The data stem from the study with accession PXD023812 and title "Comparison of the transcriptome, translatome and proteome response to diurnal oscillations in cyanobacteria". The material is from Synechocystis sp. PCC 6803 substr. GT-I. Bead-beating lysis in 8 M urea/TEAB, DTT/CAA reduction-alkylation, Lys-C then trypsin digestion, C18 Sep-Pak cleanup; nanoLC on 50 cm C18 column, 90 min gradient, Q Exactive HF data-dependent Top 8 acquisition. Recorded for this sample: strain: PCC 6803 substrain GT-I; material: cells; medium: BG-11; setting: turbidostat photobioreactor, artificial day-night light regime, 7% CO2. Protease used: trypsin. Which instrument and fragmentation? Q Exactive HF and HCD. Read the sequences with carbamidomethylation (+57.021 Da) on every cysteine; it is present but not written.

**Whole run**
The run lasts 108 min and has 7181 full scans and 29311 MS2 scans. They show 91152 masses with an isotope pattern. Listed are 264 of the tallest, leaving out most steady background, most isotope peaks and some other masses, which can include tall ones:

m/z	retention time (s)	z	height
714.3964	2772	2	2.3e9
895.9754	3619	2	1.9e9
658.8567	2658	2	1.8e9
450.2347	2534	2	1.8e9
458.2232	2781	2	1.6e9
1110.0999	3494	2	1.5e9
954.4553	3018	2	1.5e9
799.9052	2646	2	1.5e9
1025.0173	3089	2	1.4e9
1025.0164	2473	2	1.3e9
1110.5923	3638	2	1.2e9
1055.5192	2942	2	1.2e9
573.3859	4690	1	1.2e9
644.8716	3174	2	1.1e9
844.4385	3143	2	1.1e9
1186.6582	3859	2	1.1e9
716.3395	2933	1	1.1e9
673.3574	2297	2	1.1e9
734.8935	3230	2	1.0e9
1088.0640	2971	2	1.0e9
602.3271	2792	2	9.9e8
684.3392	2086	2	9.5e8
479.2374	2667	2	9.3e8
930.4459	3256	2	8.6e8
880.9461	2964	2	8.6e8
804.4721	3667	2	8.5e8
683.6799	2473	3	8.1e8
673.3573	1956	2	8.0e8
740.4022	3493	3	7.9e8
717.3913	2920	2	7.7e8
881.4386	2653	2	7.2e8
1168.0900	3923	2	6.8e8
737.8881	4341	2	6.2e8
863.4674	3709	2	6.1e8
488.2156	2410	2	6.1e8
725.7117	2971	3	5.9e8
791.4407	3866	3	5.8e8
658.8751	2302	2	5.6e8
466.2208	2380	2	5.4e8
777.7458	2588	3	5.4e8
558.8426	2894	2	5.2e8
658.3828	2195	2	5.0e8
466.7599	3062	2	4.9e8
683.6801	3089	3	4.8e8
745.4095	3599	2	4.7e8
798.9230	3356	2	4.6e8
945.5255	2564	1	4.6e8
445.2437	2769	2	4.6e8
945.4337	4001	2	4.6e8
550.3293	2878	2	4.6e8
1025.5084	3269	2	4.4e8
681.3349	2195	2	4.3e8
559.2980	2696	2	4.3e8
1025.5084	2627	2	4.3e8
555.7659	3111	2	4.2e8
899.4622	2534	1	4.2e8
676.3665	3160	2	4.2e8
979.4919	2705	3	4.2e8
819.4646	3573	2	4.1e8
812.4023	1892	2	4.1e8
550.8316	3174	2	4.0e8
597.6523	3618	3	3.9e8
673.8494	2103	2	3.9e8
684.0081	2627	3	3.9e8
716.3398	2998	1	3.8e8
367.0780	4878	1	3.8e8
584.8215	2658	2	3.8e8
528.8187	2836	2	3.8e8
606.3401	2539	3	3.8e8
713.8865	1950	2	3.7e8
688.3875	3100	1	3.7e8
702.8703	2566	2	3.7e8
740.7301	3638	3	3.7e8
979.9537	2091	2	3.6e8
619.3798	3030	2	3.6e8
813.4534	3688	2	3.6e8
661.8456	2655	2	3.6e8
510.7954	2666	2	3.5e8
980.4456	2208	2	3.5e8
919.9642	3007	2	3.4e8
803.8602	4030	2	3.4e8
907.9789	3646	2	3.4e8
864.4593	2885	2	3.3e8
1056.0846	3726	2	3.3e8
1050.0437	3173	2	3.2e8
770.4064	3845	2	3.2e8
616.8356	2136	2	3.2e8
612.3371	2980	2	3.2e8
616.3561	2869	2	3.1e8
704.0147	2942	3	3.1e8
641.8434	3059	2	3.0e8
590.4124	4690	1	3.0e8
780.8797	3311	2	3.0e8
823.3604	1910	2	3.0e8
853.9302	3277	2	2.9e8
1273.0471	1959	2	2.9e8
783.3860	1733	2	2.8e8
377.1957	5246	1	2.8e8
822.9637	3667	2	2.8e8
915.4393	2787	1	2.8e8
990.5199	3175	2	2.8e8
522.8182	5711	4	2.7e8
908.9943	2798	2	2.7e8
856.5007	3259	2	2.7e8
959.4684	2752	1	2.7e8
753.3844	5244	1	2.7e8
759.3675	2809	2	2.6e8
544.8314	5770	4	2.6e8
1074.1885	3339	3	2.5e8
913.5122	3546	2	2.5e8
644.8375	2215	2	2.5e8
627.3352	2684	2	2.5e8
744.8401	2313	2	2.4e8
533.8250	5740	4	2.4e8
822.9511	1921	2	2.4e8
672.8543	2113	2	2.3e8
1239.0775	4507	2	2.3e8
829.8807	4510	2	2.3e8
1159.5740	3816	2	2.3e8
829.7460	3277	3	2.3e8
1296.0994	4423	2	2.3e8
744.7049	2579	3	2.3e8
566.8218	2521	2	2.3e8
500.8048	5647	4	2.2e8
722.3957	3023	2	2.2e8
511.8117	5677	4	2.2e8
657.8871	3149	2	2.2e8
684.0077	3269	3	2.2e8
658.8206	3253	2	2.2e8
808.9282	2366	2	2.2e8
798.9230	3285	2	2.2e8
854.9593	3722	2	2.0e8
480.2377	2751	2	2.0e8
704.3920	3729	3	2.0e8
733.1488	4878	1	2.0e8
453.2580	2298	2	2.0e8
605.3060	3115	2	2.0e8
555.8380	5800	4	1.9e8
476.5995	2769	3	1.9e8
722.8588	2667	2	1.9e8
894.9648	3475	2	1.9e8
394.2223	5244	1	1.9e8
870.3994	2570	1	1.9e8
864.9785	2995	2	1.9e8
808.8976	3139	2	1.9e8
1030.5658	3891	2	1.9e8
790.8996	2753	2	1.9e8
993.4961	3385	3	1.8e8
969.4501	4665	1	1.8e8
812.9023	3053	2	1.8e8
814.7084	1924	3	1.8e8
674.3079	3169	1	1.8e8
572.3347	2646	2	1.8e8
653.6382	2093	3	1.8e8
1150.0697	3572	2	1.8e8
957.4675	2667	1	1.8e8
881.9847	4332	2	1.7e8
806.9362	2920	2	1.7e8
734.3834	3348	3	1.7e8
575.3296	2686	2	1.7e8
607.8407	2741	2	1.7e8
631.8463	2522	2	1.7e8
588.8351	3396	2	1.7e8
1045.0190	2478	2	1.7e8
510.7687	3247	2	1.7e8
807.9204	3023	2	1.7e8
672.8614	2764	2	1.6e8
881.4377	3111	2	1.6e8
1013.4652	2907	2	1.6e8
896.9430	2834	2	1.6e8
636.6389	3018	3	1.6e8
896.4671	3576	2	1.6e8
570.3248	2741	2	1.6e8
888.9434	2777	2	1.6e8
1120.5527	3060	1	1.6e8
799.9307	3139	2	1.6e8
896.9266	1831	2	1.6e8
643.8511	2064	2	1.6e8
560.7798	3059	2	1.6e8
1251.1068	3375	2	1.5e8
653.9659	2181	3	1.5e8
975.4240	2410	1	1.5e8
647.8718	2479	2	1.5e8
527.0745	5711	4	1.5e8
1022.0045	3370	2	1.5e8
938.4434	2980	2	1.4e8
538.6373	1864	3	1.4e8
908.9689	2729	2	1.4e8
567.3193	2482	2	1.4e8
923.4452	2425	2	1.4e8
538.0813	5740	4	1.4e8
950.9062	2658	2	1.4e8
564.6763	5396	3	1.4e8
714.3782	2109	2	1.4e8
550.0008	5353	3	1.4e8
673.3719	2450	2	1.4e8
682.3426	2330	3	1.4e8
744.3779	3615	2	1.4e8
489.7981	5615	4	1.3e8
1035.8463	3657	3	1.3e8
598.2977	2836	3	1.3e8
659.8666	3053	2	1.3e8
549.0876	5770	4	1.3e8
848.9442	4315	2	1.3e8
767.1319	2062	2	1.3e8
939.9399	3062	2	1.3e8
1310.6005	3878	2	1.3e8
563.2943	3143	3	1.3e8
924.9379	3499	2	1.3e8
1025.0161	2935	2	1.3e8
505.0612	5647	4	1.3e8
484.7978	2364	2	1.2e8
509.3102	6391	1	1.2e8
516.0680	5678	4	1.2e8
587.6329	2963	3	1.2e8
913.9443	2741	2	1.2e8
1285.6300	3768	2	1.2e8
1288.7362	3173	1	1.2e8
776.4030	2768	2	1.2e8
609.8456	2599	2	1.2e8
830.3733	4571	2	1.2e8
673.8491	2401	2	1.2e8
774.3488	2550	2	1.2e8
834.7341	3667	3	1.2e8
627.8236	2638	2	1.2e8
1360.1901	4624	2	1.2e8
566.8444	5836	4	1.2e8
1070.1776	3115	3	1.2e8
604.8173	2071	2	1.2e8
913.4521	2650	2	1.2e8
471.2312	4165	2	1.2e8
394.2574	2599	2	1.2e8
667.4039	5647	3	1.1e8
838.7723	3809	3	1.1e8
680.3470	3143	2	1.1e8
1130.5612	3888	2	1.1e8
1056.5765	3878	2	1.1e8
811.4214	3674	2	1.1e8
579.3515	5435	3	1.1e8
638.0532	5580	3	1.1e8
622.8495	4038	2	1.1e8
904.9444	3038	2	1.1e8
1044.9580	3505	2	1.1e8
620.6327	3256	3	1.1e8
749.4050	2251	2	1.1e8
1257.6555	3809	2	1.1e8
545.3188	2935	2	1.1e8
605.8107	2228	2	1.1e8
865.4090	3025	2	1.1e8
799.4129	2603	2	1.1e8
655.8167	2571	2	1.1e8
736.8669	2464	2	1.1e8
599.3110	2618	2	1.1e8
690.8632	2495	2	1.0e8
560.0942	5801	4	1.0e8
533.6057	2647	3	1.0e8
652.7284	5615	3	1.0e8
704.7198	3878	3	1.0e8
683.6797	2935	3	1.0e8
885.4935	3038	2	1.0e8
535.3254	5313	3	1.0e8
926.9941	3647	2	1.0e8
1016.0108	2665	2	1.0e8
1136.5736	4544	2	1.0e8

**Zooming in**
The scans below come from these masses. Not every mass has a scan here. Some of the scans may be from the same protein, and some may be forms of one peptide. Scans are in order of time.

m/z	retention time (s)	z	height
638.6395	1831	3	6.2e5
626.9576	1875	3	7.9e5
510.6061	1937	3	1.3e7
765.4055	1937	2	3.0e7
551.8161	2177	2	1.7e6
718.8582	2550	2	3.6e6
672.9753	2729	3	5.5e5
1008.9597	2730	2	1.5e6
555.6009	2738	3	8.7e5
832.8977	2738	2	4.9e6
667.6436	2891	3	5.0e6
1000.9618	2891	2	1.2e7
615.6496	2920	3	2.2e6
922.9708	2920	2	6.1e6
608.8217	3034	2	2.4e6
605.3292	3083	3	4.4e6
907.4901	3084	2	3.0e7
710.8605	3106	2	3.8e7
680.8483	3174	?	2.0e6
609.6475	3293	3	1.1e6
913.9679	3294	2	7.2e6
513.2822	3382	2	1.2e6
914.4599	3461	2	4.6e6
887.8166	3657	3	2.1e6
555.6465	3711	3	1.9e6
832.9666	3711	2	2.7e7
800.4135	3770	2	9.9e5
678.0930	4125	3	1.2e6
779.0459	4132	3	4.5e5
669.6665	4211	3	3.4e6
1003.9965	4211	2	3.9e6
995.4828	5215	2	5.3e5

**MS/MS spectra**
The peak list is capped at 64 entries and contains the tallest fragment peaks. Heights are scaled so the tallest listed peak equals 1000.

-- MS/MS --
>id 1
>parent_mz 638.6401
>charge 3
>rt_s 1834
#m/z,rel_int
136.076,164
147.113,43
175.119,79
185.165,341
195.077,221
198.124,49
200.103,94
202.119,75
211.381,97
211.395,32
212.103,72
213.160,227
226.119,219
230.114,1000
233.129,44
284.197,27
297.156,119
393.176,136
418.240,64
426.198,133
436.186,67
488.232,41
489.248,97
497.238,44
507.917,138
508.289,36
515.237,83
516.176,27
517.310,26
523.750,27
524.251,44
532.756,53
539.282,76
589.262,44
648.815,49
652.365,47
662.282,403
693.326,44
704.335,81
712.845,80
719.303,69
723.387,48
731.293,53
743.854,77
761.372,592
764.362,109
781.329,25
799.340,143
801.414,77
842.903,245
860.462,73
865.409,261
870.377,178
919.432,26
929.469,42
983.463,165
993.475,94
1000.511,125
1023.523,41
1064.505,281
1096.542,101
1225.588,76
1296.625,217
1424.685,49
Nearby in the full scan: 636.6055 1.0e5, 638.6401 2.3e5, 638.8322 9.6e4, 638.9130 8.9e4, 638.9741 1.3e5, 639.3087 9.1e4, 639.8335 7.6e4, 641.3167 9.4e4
Annotated peaks:
ion	m/z
y1 +K	147.113
y3 +CE	436.186
y5 +PE	662.282
y6 +H	799.340
y7 +A	870.377
y8 +I	983.463
y9 +I	1096.542
y10 +E	1225.588
y11 +A	1296.625
y11^2+	648.815
y12 +Q	1424.685
y12^2+	712.845
y13^2+ +P	761.372
y13^3+	507.917
y14^2+ +Y	842.903
b2 +TQ	230.114
b3 +Y	393.176
y6-H2O	781.329
y12-NH3^2+	704.335
b2-H2O	212.103
a2	202.119
internal PQ-CO	198.124
internal QA	200.103
internal PQ	226.119
internal PQA	297.156
internal PQAE	426.198
internal PECE	516.176
internal PQAEI	539.282
internal PQAEII	652.365
imm(Y)	136.076
First choice: TQYPQAEIIAHPECEK
How sure: 99%
Another precursor seems to contribute: LVAQTAM[Oxidation]ELER, 2+, precursor 638.83. Ions: y1 175.119, b2 213.160, b3 284.197, y5 693.326, y6 764.362, y7 865.409, y9 1064.505

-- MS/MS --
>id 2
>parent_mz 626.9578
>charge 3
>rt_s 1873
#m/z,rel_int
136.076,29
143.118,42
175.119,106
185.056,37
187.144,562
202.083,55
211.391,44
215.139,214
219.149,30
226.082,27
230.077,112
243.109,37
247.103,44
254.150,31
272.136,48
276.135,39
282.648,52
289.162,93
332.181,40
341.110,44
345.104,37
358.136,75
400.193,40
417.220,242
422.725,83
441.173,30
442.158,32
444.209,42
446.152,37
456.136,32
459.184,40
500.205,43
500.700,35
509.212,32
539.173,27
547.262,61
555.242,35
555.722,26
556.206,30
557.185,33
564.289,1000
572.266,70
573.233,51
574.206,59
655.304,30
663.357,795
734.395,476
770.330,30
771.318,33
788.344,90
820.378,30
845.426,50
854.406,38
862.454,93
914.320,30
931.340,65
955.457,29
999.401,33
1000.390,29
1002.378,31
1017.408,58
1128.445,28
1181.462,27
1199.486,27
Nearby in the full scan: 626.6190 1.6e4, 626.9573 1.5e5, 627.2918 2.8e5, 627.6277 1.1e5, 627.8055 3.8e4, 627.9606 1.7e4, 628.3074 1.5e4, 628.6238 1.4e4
Annotated peaks:
ion	m/z
y1 +R	175.119
y2 +N	289.162
y3 +Q	417.220
y4 +F	564.289
y4^2+	282.648
y5 +V	663.357
y5^2+	332.181
y6 +A	734.395
y7 +Q	862.454
b2 +TL	215.139
b4 +N[Deamidated]N	444.209
b5 +Q	572.266
b7 +TD	788.344
b9 +N[Deamidated]N	1017.408
y2-NH3	272.136
y3-NH3	400.193
y4-NH3	547.262
y7-NH3	845.426
b5-NH3	555.242
b6-H2O	655.304
b7-H2O	770.330
b7-NH3	771.318
b9-H2O	999.401
b9-NH3	1000.390
b10-NH3	1128.445
b11-NH3	1199.486
a2	187.144
internal N[Deamidated]N-CO	202.083
internal N[Deamidated]N	230.077
internal NQ	243.109
internal FQ	276.135
internal DN[Deamidated]N	345.104
internal N[Deamidated]NQ	358.136
internal TDN[Deamidated]N	446.152
internal N[Deamidated]NQT	459.184
First choice: TLN[Deamidated]NQTDN[Deamidated]NQAVFQNR
How sure: 30%
Alternatives: TLN[Deamidated]NQTDNN[Deamidated]QAVFQNR [30%]; TLNN[Deamidated]QTDN[Deamidated]NQAVFQNR [20%]; TLNN[Deamidated]QTDNN[Deamidated]QAVFQNR [20%]
Too few site-determining ions to place the modification firmly.

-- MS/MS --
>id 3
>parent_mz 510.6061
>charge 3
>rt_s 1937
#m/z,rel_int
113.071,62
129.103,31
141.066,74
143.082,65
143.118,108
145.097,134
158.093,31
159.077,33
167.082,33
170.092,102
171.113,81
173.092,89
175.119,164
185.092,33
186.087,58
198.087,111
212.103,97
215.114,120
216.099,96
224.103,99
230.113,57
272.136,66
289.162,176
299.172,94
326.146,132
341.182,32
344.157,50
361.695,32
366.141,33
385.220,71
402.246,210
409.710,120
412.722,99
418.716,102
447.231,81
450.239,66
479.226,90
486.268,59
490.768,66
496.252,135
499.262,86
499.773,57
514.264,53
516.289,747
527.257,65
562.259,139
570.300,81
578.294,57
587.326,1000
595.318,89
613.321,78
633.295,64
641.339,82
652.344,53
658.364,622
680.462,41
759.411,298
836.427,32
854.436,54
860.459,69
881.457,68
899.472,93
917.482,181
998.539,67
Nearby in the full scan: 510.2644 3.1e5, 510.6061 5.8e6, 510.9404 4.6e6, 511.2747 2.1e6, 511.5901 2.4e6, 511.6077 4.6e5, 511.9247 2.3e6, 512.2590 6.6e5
Annotated peaks:
ion	m/z
y1 +R	175.119
y2 +N	289.162
y3 +L	402.246
y4 +N	516.289
y5 +A	587.326
y6 +A	658.364
y7 +T	759.411
y8 +T	860.459
y9 +G	917.482
b3 +GGT	216.099
b4 +Q	344.157
b6 +GI	514.264
y1-NH3	158.093
y2-NH3	272.136
y3-NH3	385.220
y4-NH3	499.262
y5-NH3	570.300
y6-NH3	641.339
y9-H2O	899.472
y9-H2O^2+	450.239
y10-H2O	998.539
y10-H2O^2+	499.773
b3-H2O	198.087
b4-H2O	326.146
b6-H2O	496.252
b7-H2O	595.318
b8-H2O	652.344
b10-H2O	854.436
a6	486.268
internal GT-H2O	141.066
internal AA	143.082
internal GI-CO	143.118
internal TA-CO	145.097
internal GT	159.077
internal GI	171.113
internal TA	173.092
internal QG	186.087
internal TQ-H2O	212.103
internal TQ	230.113
internal QGI	299.172
First choice: GGTQGIVGTTAANLNR
How sure: 99%

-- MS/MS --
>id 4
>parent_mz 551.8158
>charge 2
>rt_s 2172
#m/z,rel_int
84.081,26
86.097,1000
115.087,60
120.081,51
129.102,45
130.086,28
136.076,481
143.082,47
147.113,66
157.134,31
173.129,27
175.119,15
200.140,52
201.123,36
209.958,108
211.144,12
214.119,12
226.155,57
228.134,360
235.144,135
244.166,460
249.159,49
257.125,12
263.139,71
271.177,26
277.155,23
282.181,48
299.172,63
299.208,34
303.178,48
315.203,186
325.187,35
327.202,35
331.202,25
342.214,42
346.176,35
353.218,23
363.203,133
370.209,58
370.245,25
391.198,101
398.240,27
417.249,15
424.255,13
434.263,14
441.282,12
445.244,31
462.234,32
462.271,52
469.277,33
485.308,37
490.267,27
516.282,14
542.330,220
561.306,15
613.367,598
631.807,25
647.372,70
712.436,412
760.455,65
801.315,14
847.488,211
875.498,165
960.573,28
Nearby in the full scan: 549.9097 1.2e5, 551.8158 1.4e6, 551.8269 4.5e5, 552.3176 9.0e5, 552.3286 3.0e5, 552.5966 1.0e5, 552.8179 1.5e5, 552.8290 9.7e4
Annotated peaks:
ion	m/z
y1 +K	147.113
y2 +P	244.166
y3 +A	315.203
y5 +GI	485.308
y6 +G	542.330
y7 +A	613.367
y8 +V	712.436
y9 +Y	875.498
b3 +GGL	228.134
b4 +Y	391.198
b5 +V	490.267
b6 +A	561.306
y1-H2O	129.102
y1-NH3	130.086
y2-H2O	226.155
a3	200.140
a4	363.203
a5	462.271
internal YV-CO	235.144
internal LY-CO	249.159
internal YV	263.139
internal LY	277.155
internal IAP	282.181
internal AGGI	299.172
imm(K-NH3)	84.081
imm(L/I)	86.097
imm(Y)	136.076
First choice: GGLYVAGGIAPK
How sure: 99%

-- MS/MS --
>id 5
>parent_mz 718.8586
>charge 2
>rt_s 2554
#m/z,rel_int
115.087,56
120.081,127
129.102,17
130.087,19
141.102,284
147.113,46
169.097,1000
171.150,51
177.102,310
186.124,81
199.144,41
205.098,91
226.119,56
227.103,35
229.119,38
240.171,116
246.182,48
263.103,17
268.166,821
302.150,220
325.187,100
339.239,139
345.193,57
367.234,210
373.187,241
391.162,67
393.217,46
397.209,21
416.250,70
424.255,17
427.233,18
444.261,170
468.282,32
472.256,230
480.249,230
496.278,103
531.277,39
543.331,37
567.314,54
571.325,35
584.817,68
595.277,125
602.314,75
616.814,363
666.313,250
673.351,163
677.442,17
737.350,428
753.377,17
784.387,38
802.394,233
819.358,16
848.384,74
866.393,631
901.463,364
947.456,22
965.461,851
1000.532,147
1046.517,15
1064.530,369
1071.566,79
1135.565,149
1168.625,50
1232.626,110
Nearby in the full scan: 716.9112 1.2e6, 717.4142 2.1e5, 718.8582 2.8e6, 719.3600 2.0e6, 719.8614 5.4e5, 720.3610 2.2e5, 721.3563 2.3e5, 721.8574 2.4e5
Annotated peaks:
ion	m/z
y1 +K	147.113
y2 +V	246.182
y3 +M[Oxidation]	393.217
y4 +S	480.249
y5 +D	595.277
y6 +A	666.313
y7 +A	737.350
y8 +E	866.393
y9 +V	965.461
y10 +V	1064.530
y11 +A	1135.565
y12 +P	1232.626
y12^2+	616.814
b2 +GF	205.098
b3 +P	302.150
b4 +A	373.187
b5 +V	472.256
b6 +V	571.325
y1-H2O	129.102
y1-NH3	130.087
y4-CH4SO	416.250
y5-CH4SO	531.277
y6-CH4SO	602.314
y7-CH4SO	673.351
y8-CH4SO	802.394
y8-H2O	848.384
y9-CH4SO	901.463
y9-H2O	947.456
y10-CH4SO	1000.532
y10-H2O	1046.517
y11-CH4SO	1071.566
y12-CH4SO	1168.625
y12-CH4SO^2+	584.817
a2	177.102
a4	345.193
a5	444.261
a6	543.331
internal PA-CO	141.102
internal PA	169.097
internal VV-CO	171.150
internal VV	199.144
internal VE	229.119
internal PAV	268.166
internal PAVV	367.234
internal PAVVE	496.278
internal PAVVEA	567.314
imm(F)	120.081
First choice: GFPAVVEAADSM[Oxidation]VK
How sure: 99%

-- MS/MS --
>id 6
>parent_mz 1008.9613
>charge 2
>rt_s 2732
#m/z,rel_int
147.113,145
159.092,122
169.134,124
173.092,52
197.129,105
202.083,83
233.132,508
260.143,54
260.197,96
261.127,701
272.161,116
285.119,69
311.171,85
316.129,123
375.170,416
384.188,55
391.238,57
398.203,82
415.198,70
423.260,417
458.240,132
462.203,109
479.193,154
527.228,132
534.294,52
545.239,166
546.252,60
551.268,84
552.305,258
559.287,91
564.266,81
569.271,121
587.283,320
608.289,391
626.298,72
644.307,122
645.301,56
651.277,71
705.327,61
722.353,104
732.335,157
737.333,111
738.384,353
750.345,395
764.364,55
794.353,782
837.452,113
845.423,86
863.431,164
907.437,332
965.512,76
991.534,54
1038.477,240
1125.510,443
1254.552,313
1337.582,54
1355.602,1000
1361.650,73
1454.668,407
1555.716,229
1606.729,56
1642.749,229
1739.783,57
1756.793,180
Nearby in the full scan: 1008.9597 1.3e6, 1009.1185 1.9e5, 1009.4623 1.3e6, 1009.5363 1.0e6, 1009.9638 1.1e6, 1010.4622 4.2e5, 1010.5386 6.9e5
Annotated peaks:
ion	m/z
y1 +K	147.113
y2 +I	260.197
y3 +M	391.238
y4 +C	551.268
y5 +G	608.289
y6 +E	737.333
y7 +G	794.353
y8 +I	907.437
y9 +M	1038.477
y10 +S	1125.510
y11 +E	1254.552
y12 +T	1355.602
y13 +V	1454.668
y14 +T	1555.716
y15 +S	1642.749
y16 +N	1756.793
b2 +M[Oxidation]L	261.127
b3 +N	375.170
b4 +S	462.203
y12-H2O	1337.582
b2-CH4SO	197.129
b3-CH4SO	311.171
b4-CH4SO	398.203
b5-H2O	545.239
b6-H2O	644.307
a2	233.132
internal NS	202.083
First choice: M[Oxidation]LNSTVTESMIGEGCMIK
How sure: 99%

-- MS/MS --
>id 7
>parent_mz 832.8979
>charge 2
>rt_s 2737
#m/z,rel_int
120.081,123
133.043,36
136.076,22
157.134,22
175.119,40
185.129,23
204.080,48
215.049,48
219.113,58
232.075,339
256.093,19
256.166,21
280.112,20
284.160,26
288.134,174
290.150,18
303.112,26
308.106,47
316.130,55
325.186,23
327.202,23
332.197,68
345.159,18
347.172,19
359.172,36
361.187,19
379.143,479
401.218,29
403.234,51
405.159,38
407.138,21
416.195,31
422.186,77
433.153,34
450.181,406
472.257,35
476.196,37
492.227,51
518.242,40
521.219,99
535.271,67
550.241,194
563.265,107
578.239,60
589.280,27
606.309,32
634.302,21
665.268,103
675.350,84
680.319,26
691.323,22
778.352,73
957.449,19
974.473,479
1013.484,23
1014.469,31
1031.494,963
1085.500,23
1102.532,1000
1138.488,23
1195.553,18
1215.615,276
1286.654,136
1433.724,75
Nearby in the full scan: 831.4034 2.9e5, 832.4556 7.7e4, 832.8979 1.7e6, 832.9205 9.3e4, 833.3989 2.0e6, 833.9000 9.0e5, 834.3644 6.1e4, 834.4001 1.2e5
Annotated peaks:
ion	m/z
y1 +R	175.119
y4 +NTC	550.241
y5 +D	665.268
y6 +I	778.352
y8 +PV	974.473
y9 +G	1031.494
y10 +A	1102.532
y11 +I	1215.615
y12 +A	1286.654
y13 +F	1433.724
b2 +AC	232.075
b3 +F	379.143
b4 +A	450.181
b5 +I	563.265
b6 +A	634.302
b7 +G	691.323
y8-NH3	957.449
y9-H2O	1013.484
y9-NH3	1014.469
y10-NH3	1085.500
a2	204.080
a4	422.186
a5	535.271
a6	606.309
internal AI-CO	157.134
internal AI	185.129
internal FA	219.113
internal AIA	256.166
internal CF-CO	280.112
internal CF	308.106
internal AGPV	325.186
internal FAI	332.197
internal FAIA	403.234
internal CFAI	492.227
imm(F)	120.081
imm(C(cam))	133.043
First choice: ACFAIAGPVIDNTCR
How sure: 99%

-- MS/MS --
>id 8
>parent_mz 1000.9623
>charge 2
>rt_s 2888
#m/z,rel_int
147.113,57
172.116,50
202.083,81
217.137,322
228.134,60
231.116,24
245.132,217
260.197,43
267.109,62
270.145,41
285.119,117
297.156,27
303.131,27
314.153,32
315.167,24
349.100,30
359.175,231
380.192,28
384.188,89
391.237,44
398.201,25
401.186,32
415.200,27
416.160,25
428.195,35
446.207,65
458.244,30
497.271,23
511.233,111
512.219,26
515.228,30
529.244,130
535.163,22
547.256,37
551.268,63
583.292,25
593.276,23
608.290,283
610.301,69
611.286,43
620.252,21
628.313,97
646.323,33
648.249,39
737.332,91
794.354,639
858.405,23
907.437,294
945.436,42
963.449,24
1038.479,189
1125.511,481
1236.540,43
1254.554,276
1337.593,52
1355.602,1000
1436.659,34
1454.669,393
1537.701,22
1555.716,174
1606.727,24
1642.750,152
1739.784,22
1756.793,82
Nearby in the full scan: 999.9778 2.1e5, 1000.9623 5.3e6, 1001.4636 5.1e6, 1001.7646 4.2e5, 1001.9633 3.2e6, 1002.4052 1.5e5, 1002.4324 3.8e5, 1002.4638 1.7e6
Against scan 6, this peptide measures about 16.00 Da lighter. The peaks in common include that scan's y9, y10, y11, y12, y13, y14, y15 and y16. Moved by the same mass: that scan's b2 to 245.132, b3 to 359.175, b4 to 446.207.
Annotated peaks:
ion	m/z
y1 +K	147.113
y2 +I	260.197
y3 +M	391.237
y4 +C	551.268
y5 +G	608.290
y6 +E	737.332
y7 +G	794.354
y8 +I	907.437
y9 +M	1038.479
y10 +S	1125.511
y11 +E	1254.554
y12 +T	1355.602
y13 +V	1454.669
y14 +T	1555.716
y15 +S	1642.750
y16 +N	1756.793
b2 +ML	245.132
b3 +N	359.175
b4 +S	446.207
b5 +T	547.256
b6 +V	646.323
b9 +TES	963.449
y9-NH3^2+	511.233
y11-H2O	1236.540
y12-H2O	1337.593
y13-H2O	1436.659
y14-H2O	1537.701
b4-H2O	428.195
b5-H2O	529.244
b6-H2O	628.313
b8-H2O	858.405
b9-H2O	945.436
a2	217.137
internal NS	202.083
internal LN	228.134
internal NST-H2O	285.119
internal LNS-H2O	297.156
internal NST	303.131
internal LNS	315.167
internal GCM	349.100
First choice: MLNSTVTESMIGEGCMIK
How sure: 99%

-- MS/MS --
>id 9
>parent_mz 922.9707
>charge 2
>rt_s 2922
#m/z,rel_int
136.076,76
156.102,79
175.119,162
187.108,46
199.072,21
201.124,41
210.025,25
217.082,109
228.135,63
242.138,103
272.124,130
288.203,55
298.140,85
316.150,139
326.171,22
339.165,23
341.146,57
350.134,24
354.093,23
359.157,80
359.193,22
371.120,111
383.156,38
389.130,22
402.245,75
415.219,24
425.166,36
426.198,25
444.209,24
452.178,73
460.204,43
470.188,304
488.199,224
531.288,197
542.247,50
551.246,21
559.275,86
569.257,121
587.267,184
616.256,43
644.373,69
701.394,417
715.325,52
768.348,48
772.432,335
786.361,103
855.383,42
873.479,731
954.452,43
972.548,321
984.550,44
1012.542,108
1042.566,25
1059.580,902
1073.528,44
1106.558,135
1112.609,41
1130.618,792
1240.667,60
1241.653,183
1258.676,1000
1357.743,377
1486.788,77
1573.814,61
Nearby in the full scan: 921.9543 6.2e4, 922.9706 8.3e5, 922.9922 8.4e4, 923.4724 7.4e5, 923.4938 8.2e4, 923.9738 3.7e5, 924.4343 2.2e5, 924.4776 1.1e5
Annotated peaks:
ion	m/z
y1 +R	175.119
y2 +I	288.203
y3 +N	402.245
y4 +E	531.288
y5 +I	644.373
y6 +G	701.394
y7 +A	772.432
y8 +T	873.479
y9 +V	972.548
y10 +S	1059.580
y11 +A	1130.618
y12 +Q	1258.676
y13 +V	1357.743
y14 +E	1486.788
y15 +S	1573.814
b3 +GDV	272.124
b4 +S	359.157
b5 +E	488.199
b6 +V	587.267
b7 +Q	715.325
b8 +A	786.361
y11-H2O	1112.609
y12-H2O	1240.667
y12-NH3	1241.653
b4-H2O	341.146
b5-H2O	470.188
b6-H2O	569.257
b8-H2O	768.348
b9-H2O	855.383
b10-H2O	954.452
a5	460.204
a6	559.275
internal VS	187.108
internal SE-H2O	199.072
internal VT	201.124
internal SE	217.082
internal VQ	228.135
internal VSE-H2O	298.140
internal VSE	316.150
internal ASVT	359.193
internal VSEV	415.219
internal SEVQ	444.209
First choice: GDVSEVQASVTAGIENIR
How sure: 99%

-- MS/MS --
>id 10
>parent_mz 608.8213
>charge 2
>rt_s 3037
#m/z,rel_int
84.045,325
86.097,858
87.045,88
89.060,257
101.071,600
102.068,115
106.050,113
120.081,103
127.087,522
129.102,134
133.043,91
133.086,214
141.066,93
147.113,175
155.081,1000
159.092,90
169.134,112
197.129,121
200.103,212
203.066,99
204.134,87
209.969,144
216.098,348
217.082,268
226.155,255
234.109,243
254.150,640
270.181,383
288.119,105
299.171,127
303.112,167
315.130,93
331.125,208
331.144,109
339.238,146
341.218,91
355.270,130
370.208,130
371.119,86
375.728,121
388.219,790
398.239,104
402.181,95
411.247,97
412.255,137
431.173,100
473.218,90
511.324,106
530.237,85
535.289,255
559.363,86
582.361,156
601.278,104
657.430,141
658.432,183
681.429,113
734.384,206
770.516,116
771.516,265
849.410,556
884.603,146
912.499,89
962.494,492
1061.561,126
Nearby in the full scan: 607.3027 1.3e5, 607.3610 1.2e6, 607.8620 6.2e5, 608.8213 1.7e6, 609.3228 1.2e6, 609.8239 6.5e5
Annotated peaks:
ion	m/z
y1 +S	106.050
y2 +Q	234.109
b3 +VGL	270.181
b6 +IGA	511.324
b7 +A	582.361
b8 +V	681.429
b10 +CA	912.499
y2-H2O	216.098
y2-NH3	217.082
y3-NH3	288.119
a2	129.102
internal GAA	200.103
internal GAAV	299.171
internal CAA	303.112
internal AVC	331.144
internal GLIG	341.218
internal AAVC	402.181
internal CAAQ	431.173
imm(Q-NH3)	84.045
imm(L/I)	86.097
imm(Q)	101.071
imm(C(cam))	133.043
First choice: VGLIGAAVCAAQS
How sure: 99%

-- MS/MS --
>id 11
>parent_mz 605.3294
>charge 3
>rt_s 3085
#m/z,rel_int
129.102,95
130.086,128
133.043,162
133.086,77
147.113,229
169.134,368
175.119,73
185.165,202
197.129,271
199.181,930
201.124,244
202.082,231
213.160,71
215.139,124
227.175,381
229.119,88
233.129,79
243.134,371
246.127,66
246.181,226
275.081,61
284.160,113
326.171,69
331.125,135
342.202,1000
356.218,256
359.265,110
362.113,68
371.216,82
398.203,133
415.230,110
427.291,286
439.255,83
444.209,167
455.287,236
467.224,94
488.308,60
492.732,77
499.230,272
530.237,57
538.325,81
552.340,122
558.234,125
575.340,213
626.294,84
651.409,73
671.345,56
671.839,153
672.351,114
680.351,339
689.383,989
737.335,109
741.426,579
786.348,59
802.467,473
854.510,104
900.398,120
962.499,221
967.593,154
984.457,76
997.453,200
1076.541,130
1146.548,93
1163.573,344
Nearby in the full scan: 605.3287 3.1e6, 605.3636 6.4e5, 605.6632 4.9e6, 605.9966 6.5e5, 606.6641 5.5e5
Annotated peaks:
ion	m/z
y1 +K	147.113
y2 +V	246.181
y3 +I	359.265
y4 +E	488.308
y5 +S	575.340
y6 +N	689.383
y7 +I	802.467
y8 +C	962.499
y9 +N	1076.541
y10 +S	1163.573
y12^2+ +PV	680.351
b2 +LI	227.175
b3 +D	342.202
b4 +I	455.287
b5 +P	552.340
b6 +V	651.409
y1-H2O	129.102
y1-NH3	130.086
y6-NH3	672.351
y10-NH3	1146.548
y12-H2O^2+	671.345
y12-NH3^2+	671.839
a2	199.181
a4	427.291
internal PV-CO	169.134
internal IV-CO	185.165
internal PV	197.129
internal ID-CO	201.124
internal SN	202.082
internal IV	213.160
internal EI-CO	215.139
internal ID	229.119
internal EI	243.134
internal NC	275.081
internal PVS	284.160
internal DIP	326.171
internal NSE	331.125
internal SNC	362.113
internal PVSN	398.203
internal IDIP	439.255
internal INSE	444.209
internal PVSNC	558.234
imm(C(cam))	133.043
First choice: LIDIPVSNCINSEIVK
How sure: 99%

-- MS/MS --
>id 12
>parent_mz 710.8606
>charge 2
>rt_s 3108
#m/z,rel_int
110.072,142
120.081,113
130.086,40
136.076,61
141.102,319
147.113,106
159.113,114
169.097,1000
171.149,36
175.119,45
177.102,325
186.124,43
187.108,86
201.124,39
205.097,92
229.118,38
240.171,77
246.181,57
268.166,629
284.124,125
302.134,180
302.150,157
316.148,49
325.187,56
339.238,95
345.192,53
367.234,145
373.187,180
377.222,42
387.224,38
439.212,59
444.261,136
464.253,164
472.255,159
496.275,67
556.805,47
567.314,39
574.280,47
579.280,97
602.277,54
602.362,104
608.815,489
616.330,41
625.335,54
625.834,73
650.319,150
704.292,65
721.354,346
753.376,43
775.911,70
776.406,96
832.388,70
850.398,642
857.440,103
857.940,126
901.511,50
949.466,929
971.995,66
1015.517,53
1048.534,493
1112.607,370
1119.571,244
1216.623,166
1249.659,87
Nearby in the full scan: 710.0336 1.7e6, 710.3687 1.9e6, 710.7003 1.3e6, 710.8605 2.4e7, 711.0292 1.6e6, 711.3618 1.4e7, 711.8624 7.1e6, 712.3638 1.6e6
Against scan 5, this peptide measures about 16.00 Da lighter. The peaks in common include that scan's b2, b3, b4, b5, y1 and y2. Shifted by that mass: scan 5's y3 to 377.222, y4 to 464.253, y5 to 579.280, y6 to 650.319, y7 to 721.354.
Annotated peaks:
ion	m/z
y1 +K	147.113
y2 +V	246.181
y3 +M	377.222
y4 +S	464.253
y5 +D	579.280
y6 +A	650.319
y7 +A	721.354
y8 +E	850.398
y9 +V	949.466
y10 +V	1048.534
y11 +A	1119.571
y12 +P	1216.623
y12^2+	608.815
b2 +GF	205.097
b3 +P	302.150
b4 +A	373.187
b5 +V	472.255
y1-NH3	130.086
y8-H2O	832.388
a2	177.102
a4	345.192
a5	444.261
internal PA-CO	141.102
internal PA	169.097
internal VE-CO	201.124
internal VE	229.118
internal PAV	268.166
internal PAVV	367.234
internal PAVVE	496.275
internal PAVVEA	567.314
imm(F)	120.081
First choice: GFPAVVEAADSMVK
How sure: 99%

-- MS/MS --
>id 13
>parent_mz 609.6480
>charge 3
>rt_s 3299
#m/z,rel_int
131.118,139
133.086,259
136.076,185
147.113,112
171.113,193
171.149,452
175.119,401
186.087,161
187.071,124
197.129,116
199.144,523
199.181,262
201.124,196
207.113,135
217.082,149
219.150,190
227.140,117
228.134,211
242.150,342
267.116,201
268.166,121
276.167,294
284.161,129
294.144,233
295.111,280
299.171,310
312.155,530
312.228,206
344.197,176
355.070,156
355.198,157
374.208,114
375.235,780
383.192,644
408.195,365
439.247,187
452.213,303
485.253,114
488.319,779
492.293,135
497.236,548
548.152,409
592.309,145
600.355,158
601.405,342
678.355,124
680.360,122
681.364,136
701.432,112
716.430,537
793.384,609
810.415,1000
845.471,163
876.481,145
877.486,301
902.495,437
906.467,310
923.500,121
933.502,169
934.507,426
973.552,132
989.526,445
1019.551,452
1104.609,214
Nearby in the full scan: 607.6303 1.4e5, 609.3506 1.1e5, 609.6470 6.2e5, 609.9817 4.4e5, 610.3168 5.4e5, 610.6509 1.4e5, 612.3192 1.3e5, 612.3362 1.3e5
Annotated peaks:
ion	m/z
y1 +R	175.119
y2 +T	276.167
y3 +V	375.235
y4 +L	488.319
y5 +L	601.405
y6 +D	716.430
y7 +E	845.471
y8 +G	902.495
y9 +S	989.526
b2 +LQ	242.150
b4-H2O	485.253
First choice: LQFNTSFSGEDLLVTR
How sure: 99%

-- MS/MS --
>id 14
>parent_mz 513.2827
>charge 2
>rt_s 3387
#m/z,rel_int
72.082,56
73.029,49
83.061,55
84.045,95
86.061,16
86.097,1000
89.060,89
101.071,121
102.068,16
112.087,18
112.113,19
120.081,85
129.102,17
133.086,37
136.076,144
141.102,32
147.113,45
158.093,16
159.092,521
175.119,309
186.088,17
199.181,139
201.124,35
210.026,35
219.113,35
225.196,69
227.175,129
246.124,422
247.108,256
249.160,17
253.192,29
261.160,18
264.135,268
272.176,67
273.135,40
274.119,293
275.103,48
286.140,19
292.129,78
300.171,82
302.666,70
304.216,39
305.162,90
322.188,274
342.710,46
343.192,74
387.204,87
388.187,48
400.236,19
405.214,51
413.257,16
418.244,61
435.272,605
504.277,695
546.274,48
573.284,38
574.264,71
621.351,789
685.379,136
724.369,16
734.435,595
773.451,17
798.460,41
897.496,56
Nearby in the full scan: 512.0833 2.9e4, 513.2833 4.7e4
Annotated peaks:
ion	m/z
y1 +R	175.119
y2 +F	322.188
y3 +L	435.272
y4 +W	621.351
y5 +L	734.435
y6 +Y	897.496
b2 +QY	292.129
b3 +L	405.214
y1-NH3	158.093
y2-NH3	305.162
y3-NH3	418.244
y4-NH3^2+	302.666
b2-H2O	274.119
b2-NH3	275.103
b3-H2O	387.204
b3-NH3	388.187
b4-H2O	573.284
b4-NH3	574.264
a1	101.071
a2	264.135
p-H2O^2+	504.277
internal LF	261.160
internal LW-CO	272.176
internal LW	300.171
internal LWL	413.257
imm(Q-NH3)	84.045
imm(L/I)	86.097
imm(R-NH3)	112.087
imm(F)	120.081
imm(Y)	136.076
imm(W)	159.092
First choice: QYLWLFR
How sure: 99%

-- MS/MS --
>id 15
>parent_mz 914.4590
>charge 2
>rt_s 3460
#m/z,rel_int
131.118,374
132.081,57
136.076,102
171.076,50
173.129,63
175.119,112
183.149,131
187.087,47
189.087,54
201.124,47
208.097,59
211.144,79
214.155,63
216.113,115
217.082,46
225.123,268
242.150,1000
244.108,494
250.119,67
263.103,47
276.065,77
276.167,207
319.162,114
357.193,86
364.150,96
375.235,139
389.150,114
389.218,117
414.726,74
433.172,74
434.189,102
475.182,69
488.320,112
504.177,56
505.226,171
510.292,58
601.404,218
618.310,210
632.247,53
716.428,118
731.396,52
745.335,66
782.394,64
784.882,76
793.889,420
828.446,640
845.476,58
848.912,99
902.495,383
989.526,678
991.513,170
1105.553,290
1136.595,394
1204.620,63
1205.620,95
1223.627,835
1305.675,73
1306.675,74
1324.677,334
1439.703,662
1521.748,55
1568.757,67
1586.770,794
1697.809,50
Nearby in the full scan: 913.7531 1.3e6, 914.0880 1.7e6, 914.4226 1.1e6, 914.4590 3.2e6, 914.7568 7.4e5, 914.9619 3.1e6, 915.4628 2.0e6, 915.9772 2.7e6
Against scan 13, this peptide measures about 0.98 Da heavier. The peaks in common include that scan's y2, y3, y4, y5, y6, y7, y8 and y9.
Annotated peaks:
ion	m/z
y1 +R	175.119
y2 +T	276.167
y3 +V	375.235
y4 +L	488.320
y5 +L	601.404
y6 +D	716.428
y7 +E	845.476
y8 +G	902.495
y9 +S	989.526
y10 +F	1136.595
y11 +S	1223.627
y12 +T	1324.677
y13 +N[Deamidated]	1439.703
y14 +F	1586.770
y14^2+	793.889
b2 +LQ	242.150
b3 +F	389.218
y7-NH3	828.446
y11-H2O	1205.620
y12-H2O	1306.675
y14-H2O	1568.757
y14-H2O^2+	784.882
y15-NH3	1697.809
y15-H2O^2+	848.912
b2-NH3	225.123
a2	214.155
internal TS-H2O	171.076
internal VT-CO	173.129
internal TS	189.087
internal VT	201.124
internal N[Deamidated]T	217.082
internal FN[Deamidated]	263.103
internal FN[Deamidated]T	364.150
First choice: LQFN[Deamidated]TSFSGEDLLVTR
How sure: 99%

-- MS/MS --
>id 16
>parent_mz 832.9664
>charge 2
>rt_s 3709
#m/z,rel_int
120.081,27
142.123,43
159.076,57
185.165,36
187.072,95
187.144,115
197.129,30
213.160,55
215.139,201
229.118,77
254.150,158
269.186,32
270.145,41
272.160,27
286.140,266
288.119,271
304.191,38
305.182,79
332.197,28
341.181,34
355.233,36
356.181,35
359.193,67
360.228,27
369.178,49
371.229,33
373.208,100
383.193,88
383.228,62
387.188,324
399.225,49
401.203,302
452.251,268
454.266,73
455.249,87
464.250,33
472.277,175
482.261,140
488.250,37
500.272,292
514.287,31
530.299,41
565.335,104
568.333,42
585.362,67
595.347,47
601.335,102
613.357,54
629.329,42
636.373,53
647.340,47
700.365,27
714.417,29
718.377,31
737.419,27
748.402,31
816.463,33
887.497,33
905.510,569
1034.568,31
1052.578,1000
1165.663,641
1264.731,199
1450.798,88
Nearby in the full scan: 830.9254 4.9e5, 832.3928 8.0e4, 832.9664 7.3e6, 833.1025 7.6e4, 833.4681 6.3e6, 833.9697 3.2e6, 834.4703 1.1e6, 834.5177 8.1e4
Annotated peaks:
ion	m/z
y3 +GTK	305.182
y4 +F	452.251
y5 +I	565.335
y6 +A	636.373
y7 +T	737.419
y9 +AP	905.510
y10 +F	1052.578
y11 +I	1165.663
y12 +V	1264.731
y14 +GE	1450.798
b2 +LT	215.139
b3 +G	272.160
b4 +E	401.203
b5 +V	500.272
b6 +I	613.357
y8-H2O	816.463
y9-H2O	887.497
y10-H2O	1034.568
b2-H2O	197.129
b3-H2O	254.150
b4-H2O	383.193
b5-H2O	482.261
b6-H2O	595.347
a2	187.144
a4	373.208
a5	472.277
a6	585.362
internal TG	159.076
internal VI-CO	185.165
internal GE	187.072
internal VI	213.160
internal EV	229.118
internal APT	270.145
internal GEV	286.140
internal TGE	288.119
internal IFA	332.197
internal APTA	341.181
internal VIF	360.228
internal PTAI	383.228
internal TGEV	387.188
internal GEVI	399.225
internal PTAIF	530.299
imm(F)	120.081
First choice: LTGEVIFAPTAIFGTK
How sure: 99%

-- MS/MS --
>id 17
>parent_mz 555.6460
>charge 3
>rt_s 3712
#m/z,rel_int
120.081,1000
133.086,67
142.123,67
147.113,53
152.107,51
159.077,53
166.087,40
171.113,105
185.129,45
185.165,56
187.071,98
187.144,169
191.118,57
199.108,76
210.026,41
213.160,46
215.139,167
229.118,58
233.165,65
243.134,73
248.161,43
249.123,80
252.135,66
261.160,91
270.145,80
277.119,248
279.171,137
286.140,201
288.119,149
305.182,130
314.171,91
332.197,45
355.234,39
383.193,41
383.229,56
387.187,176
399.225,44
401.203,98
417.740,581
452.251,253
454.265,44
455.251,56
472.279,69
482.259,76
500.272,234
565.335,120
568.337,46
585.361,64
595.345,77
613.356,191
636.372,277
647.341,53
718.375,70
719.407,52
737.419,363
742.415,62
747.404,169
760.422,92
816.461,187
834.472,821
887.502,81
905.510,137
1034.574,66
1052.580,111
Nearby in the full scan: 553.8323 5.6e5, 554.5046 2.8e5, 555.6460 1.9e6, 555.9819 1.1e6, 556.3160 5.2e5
The same neutral mass as scan 16, in a different charge state and at about the same time. Recurring here: that scan's b6, y3, y4, y5, y6, y7, y9 and y10.
Annotated peaks:
ion	m/z
y1 +K	147.113
y2 +T	248.161
y3 +G	305.182
y4 +F	452.251
y5 +I	565.335
y6 +A	636.372
y7 +T	737.419
y8 +P	834.472
y8^2+	417.740
y9 +A	905.510
y10 +F	1052.580
b2 +LT	215.139
b4 +GE	401.203
b5 +V	500.272
b6 +I	613.356
b7 +F	760.422
y7-H2O	719.407
y8-H2O	816.461
y9-H2O	887.502
y10-H2O	1034.574
b4-H2O	383.193
b5-H2O	482.259
b6-H2O	595.345
b7-H2O	742.415
a2	187.144
a5	472.279
a6	585.361
internal TG	159.077
internal PT-CO	171.113
internal AI	185.129
internal VI-CO	185.165
internal GE	187.071
internal PT	199.108
internal VI	213.160
internal EV	229.118
internal IF-CO	233.165
internal APT-H2O	252.135
internal IF	261.160
internal APT	270.145
internal GEV	286.140
internal TGE	288.119
internal IFA	332.197
internal PTAI	383.229
internal TGEV	387.187
internal GEVI	399.225
imm(F)	120.081
First choice: LTGEVIFAPTAIFGTK
How sure: 99%

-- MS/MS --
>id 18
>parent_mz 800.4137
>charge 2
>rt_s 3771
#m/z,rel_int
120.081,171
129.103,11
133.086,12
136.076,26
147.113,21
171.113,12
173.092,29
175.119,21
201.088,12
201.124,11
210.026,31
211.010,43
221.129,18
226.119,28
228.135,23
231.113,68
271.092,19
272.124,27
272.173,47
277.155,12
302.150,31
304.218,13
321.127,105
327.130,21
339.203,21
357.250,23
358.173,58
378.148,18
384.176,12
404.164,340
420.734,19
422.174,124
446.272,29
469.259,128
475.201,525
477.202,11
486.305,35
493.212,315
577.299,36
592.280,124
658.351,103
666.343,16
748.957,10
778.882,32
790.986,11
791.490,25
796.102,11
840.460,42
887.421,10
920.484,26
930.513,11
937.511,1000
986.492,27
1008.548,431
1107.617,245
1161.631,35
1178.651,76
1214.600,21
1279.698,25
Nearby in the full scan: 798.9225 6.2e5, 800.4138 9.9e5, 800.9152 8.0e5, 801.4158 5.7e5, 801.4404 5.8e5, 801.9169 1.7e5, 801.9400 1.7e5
Annotated peaks:
ion	m/z
y1 +R	175.119
y2 +P	272.173
y4 +TL	486.305
y7 +PQE	840.460
y7^2+	420.734
y8 +P	937.511
y8^2+	469.259
y9 +A	1008.548
y10 +V	1107.617
y11 +A	1178.651
y12 +T	1279.698
b2 +[Acetyl]-MF	321.127
b3 +T	422.174
b4 +A	493.212
b5 +V	592.280
y8-NH3	920.484
y11-NH3	1161.631
b3-H2O	404.164
b4-H2O	475.201
internal AV	171.113
internal TA	173.092
internal PQ	226.119
internal AVAP	339.203
internal PPQETL	666.343
imm(F)	120.081
First choice: [Acetyl]-MFTAVAPPQETLPR
How sure: 99%

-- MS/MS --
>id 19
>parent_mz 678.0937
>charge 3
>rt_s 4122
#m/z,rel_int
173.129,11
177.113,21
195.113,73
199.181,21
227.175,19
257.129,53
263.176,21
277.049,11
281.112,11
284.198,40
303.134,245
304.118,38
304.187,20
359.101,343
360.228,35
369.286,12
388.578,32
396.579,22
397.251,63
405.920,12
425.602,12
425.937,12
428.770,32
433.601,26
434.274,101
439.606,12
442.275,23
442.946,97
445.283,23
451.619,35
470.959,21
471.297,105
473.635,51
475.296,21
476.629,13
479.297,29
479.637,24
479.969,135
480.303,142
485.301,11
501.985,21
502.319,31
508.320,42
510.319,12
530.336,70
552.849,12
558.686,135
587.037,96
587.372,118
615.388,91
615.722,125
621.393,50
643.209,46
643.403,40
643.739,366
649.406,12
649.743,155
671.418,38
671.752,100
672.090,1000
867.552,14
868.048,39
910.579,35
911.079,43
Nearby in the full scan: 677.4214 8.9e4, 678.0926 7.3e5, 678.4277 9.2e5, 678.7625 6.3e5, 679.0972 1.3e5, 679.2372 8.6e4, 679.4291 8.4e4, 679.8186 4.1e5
Annotated peaks: no ion series assigned
First choice: no confident match

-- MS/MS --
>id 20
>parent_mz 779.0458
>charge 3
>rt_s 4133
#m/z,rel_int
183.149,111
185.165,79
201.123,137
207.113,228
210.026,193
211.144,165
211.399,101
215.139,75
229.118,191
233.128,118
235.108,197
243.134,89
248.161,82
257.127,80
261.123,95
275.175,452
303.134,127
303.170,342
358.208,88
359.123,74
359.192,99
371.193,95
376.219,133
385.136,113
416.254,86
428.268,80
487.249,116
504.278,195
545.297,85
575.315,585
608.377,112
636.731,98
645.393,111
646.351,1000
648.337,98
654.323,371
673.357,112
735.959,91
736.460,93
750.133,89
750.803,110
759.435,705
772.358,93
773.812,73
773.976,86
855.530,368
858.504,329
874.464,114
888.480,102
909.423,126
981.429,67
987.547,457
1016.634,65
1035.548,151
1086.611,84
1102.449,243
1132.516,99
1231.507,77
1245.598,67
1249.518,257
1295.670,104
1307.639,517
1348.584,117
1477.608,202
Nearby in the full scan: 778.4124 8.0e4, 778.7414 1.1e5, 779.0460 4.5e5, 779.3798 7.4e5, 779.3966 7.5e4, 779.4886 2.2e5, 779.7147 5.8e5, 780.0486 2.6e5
Annotated peaks:
ion	m/z
y2 +TK	248.161
y3 +Q	376.219
y4 +Q	504.278
y5 +A	575.315
y6 +A	646.351
y7 +L	759.435
y8 +V	858.504
y9 +E	987.547
y10 +V	1086.611
b2 +AY	235.108
b10	1102.449
b11 +F	1249.518
b12 +V	1348.584
y3-H2O	358.208
y3-NH3	359.192
y4-NH3	487.249
b11-H2O	1231.507
a2	207.113
internal VE-CO	201.123
internal VE	229.118
First choice: AYN[Deamidated]FSGFQEGFVEVLAAQQTK
How sure: 70%
Alternatives: AYNFSGFQ[Deamidated]EGFVEVLAAQQTK [20%]
Too few site-determining ions to place the modification firmly.

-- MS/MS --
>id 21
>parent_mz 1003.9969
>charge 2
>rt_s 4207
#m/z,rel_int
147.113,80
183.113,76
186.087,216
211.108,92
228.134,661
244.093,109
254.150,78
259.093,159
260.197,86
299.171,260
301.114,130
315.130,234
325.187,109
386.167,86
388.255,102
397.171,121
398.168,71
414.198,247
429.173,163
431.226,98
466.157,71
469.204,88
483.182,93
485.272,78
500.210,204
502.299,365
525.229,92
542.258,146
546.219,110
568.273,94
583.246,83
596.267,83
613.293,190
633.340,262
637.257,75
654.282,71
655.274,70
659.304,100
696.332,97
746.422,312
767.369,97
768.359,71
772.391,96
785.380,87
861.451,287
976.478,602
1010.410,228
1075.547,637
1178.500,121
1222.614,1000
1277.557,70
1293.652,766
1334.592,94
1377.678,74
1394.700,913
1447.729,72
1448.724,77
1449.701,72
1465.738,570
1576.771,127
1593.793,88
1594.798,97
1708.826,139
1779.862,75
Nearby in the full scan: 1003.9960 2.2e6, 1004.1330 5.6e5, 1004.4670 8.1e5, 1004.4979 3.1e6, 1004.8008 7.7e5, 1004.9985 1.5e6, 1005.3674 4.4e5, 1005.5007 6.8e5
Annotated peaks:
ion	m/z
y1 +K	147.113
y2 +I	260.197
y3 +Q	388.255
y4 +N	502.299
y5 +M	633.340
y6 +L	746.422
y7 +D	861.451
y8 +D	976.478
y9 +V	1075.547
y10 +F	1222.614
y11 +A	1293.652
y12 +T	1394.700
y13 +A	1465.738
y14 +Q	1593.793
y15 +D	1708.826
y16 +A	1779.862
b2 +IN	228.134
b3 +A	299.171
b4 +D	414.198
b5 +Q	542.258
b6 +A	613.293
b8 +TA	785.380
y4-NH3	485.272
y12-NH3	1377.678
y13-H2O	1447.729
y14-NH3	1576.771
b2-NH3	211.108
b4-NH3	397.171
b5-NH3	525.229
b6-NH3	596.267
b7-H2O	696.332
b8-H2O	767.369
b8-NH3	768.359
internal NA	186.087
internal DQ	244.093
internal NAD	301.114
internal ADQ	315.130
internal ADQA	386.167
internal NADQ	429.173
y13-H2O isotope	1448.724
y14 isotope	1594.798
First choice: INADQATAFVDDLMNQIK
How sure: 99%

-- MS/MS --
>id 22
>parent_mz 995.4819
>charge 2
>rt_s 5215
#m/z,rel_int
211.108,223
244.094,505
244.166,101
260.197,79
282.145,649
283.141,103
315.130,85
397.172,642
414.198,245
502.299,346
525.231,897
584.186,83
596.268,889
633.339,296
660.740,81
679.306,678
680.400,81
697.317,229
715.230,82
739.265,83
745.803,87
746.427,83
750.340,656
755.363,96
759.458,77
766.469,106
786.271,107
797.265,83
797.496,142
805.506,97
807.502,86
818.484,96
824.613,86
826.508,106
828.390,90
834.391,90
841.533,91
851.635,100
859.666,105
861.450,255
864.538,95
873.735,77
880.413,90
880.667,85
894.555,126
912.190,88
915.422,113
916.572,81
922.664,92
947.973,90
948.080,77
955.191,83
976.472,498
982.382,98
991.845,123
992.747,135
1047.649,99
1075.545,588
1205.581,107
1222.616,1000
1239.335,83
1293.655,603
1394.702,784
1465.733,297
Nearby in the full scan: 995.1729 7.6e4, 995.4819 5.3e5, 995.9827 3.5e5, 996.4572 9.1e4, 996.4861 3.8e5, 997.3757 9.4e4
Against scan 21, this peptide measures about 17.03 Da lighter. The peaks in common include that scan's y6, y7, y8, y9, y10, y11, y12 and y13. Shifted by that mass: that scan's b2 to 211.108, b3 to 282.145, b4 to 397.172, b5 to 525.231, b6 to 596.268.
Annotated peaks:
ion	m/z
y2 +IK	260.197
y4 +NQ	502.299
y5 +M	633.339
y6 +L	746.427
y7 +D	861.450
y8 +D	976.472
y9 +V	1075.545
y10 +F	1222.616
y11 +A	1293.655
y12 +T	1394.702
y13 +A	1465.733
b2 +IN[Ammonia-loss]	211.108
b3 +A	282.145
b4 +D	397.172
b5 +Q	525.231
b6 +A	596.268
b7 +T	697.317
b9 +AF	915.422
y10-NH3	1205.581
b7-H2O	679.306
b8-H2O	750.340
internal DQ	244.094
internal ADQ	315.130
First choice: IN[Ammonia-loss]ADQATAFVDDLMNQIK
How sure: 70%

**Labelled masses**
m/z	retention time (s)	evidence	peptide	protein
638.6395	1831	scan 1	TQYPQAEIIAHPECEK	nadA
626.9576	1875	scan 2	TLN[Deamidated]NQTDN[Deamidated]NQAVFQNR (site uncertain)	Slr1841 protein (P73409)
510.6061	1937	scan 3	GGTQGIVGTTAANLNR	Slr1841 protein (P73409)
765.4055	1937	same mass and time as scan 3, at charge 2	GGTQGIVGTTAANLNR	Slr1841 protein (P73409)
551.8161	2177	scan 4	GGLYVAGGIAPK	glk
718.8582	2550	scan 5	GFPAVVEAADSM[Oxidation]VK	ccmK1 (or a close relative)
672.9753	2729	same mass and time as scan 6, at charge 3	M[Oxidation]LNSTVTESMIGEGCMIK	glgC
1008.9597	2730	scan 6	M[Oxidation]LNSTVTESMIGEGCMIK	glgC
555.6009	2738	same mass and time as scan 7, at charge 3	ACFAIAGPVIDNTCR	glk
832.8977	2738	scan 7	ACFAIAGPVIDNTCR	glk
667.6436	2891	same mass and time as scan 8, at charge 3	MLNSTVTESMIGEGCMIK	glgC
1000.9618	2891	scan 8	MLNSTVTESMIGEGCMIK	glgC
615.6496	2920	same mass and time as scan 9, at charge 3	GDVSEVQASVTAGIENIR	ccmK1
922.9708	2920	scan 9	GDVSEVQASVTAGIENIR	ccmK1
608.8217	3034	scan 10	VGLIGAAVCAAQS	glk
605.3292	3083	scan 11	LIDIPVSNCINSEIVK	glgC
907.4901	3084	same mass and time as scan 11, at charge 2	LIDIPVSNCINSEIVK	glgC
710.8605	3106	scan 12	GFPAVVEAADSMVK	ccmK1 (or a close relative)
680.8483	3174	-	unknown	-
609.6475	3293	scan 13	LQFNTSFSGEDLLVTR	Slr1841 protein (P73409)
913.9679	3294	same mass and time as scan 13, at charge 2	LQFNTSFSGEDLLVTR	Slr1841 protein (P73409)
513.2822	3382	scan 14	QYLWLFR	glgC
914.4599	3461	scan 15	LQFN[Deamidated]TSFSGEDLLVTR	Slr1841 protein (P73409)
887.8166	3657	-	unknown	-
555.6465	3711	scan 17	LTGEVIFAPTAIFGTK	Slr1841 protein (P73409)
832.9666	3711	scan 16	LTGEVIFAPTAIFGTK	Slr1841 protein (P73409)
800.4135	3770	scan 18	[Acetyl]-MFTAVAPPQETLPR	nadA
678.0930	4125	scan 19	unknown	-
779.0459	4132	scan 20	AYN[Deamidated]FSGFQEGFVEVLAAQQTK (site uncertain)	glgC
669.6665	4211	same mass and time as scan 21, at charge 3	INADQATAFVDDLMNQIK	Slr0058 protein (Q55149)
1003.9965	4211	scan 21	INADQATAFVDDLMNQIK	Slr0058 protein (Q55149)
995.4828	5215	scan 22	IN[Ammonia-loss]ADQATAFVDDLMNQIK (uncertain)	Slr0058 protein (Q55149), if the peptide is right

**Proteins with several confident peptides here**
- Scans 1 and 18: 2 peptides of Quinolinate synthase (nadA, P74578). These scans cover residues 1-14 and 198-213 of its 318 residues.
- Scans 2, 3, 13, 15, 16 and 17: 4 peptides of Slr1841 protein (slr1841, P73409). These scans cover residues 172-187, 189-204, 207-222 and 438-453 of its 630 residues.
- Scans 4, 7 and 10: 3 peptides of Glucokinase (glk, Q55855). These scans cover residues 75-89, 295-306 and 343-355 of its 355 residues.
- Scans 5, 9 and 12: 2 peptides of Carboxysome shell protein CcmK1 (ccmK1, P72760). These scans cover residues 12-25 and 48-65 of its 111 residues. 1 of the peptides could also come from a close relative.
- Scans 6, 8, 11, 14 and 20: 4 peptides of Glucose-1-phosphate adenylyltransferase (glgC, P52415). These scans cover residues 47-62, 81-101, 116-122 and 311-328 of its 439 residues.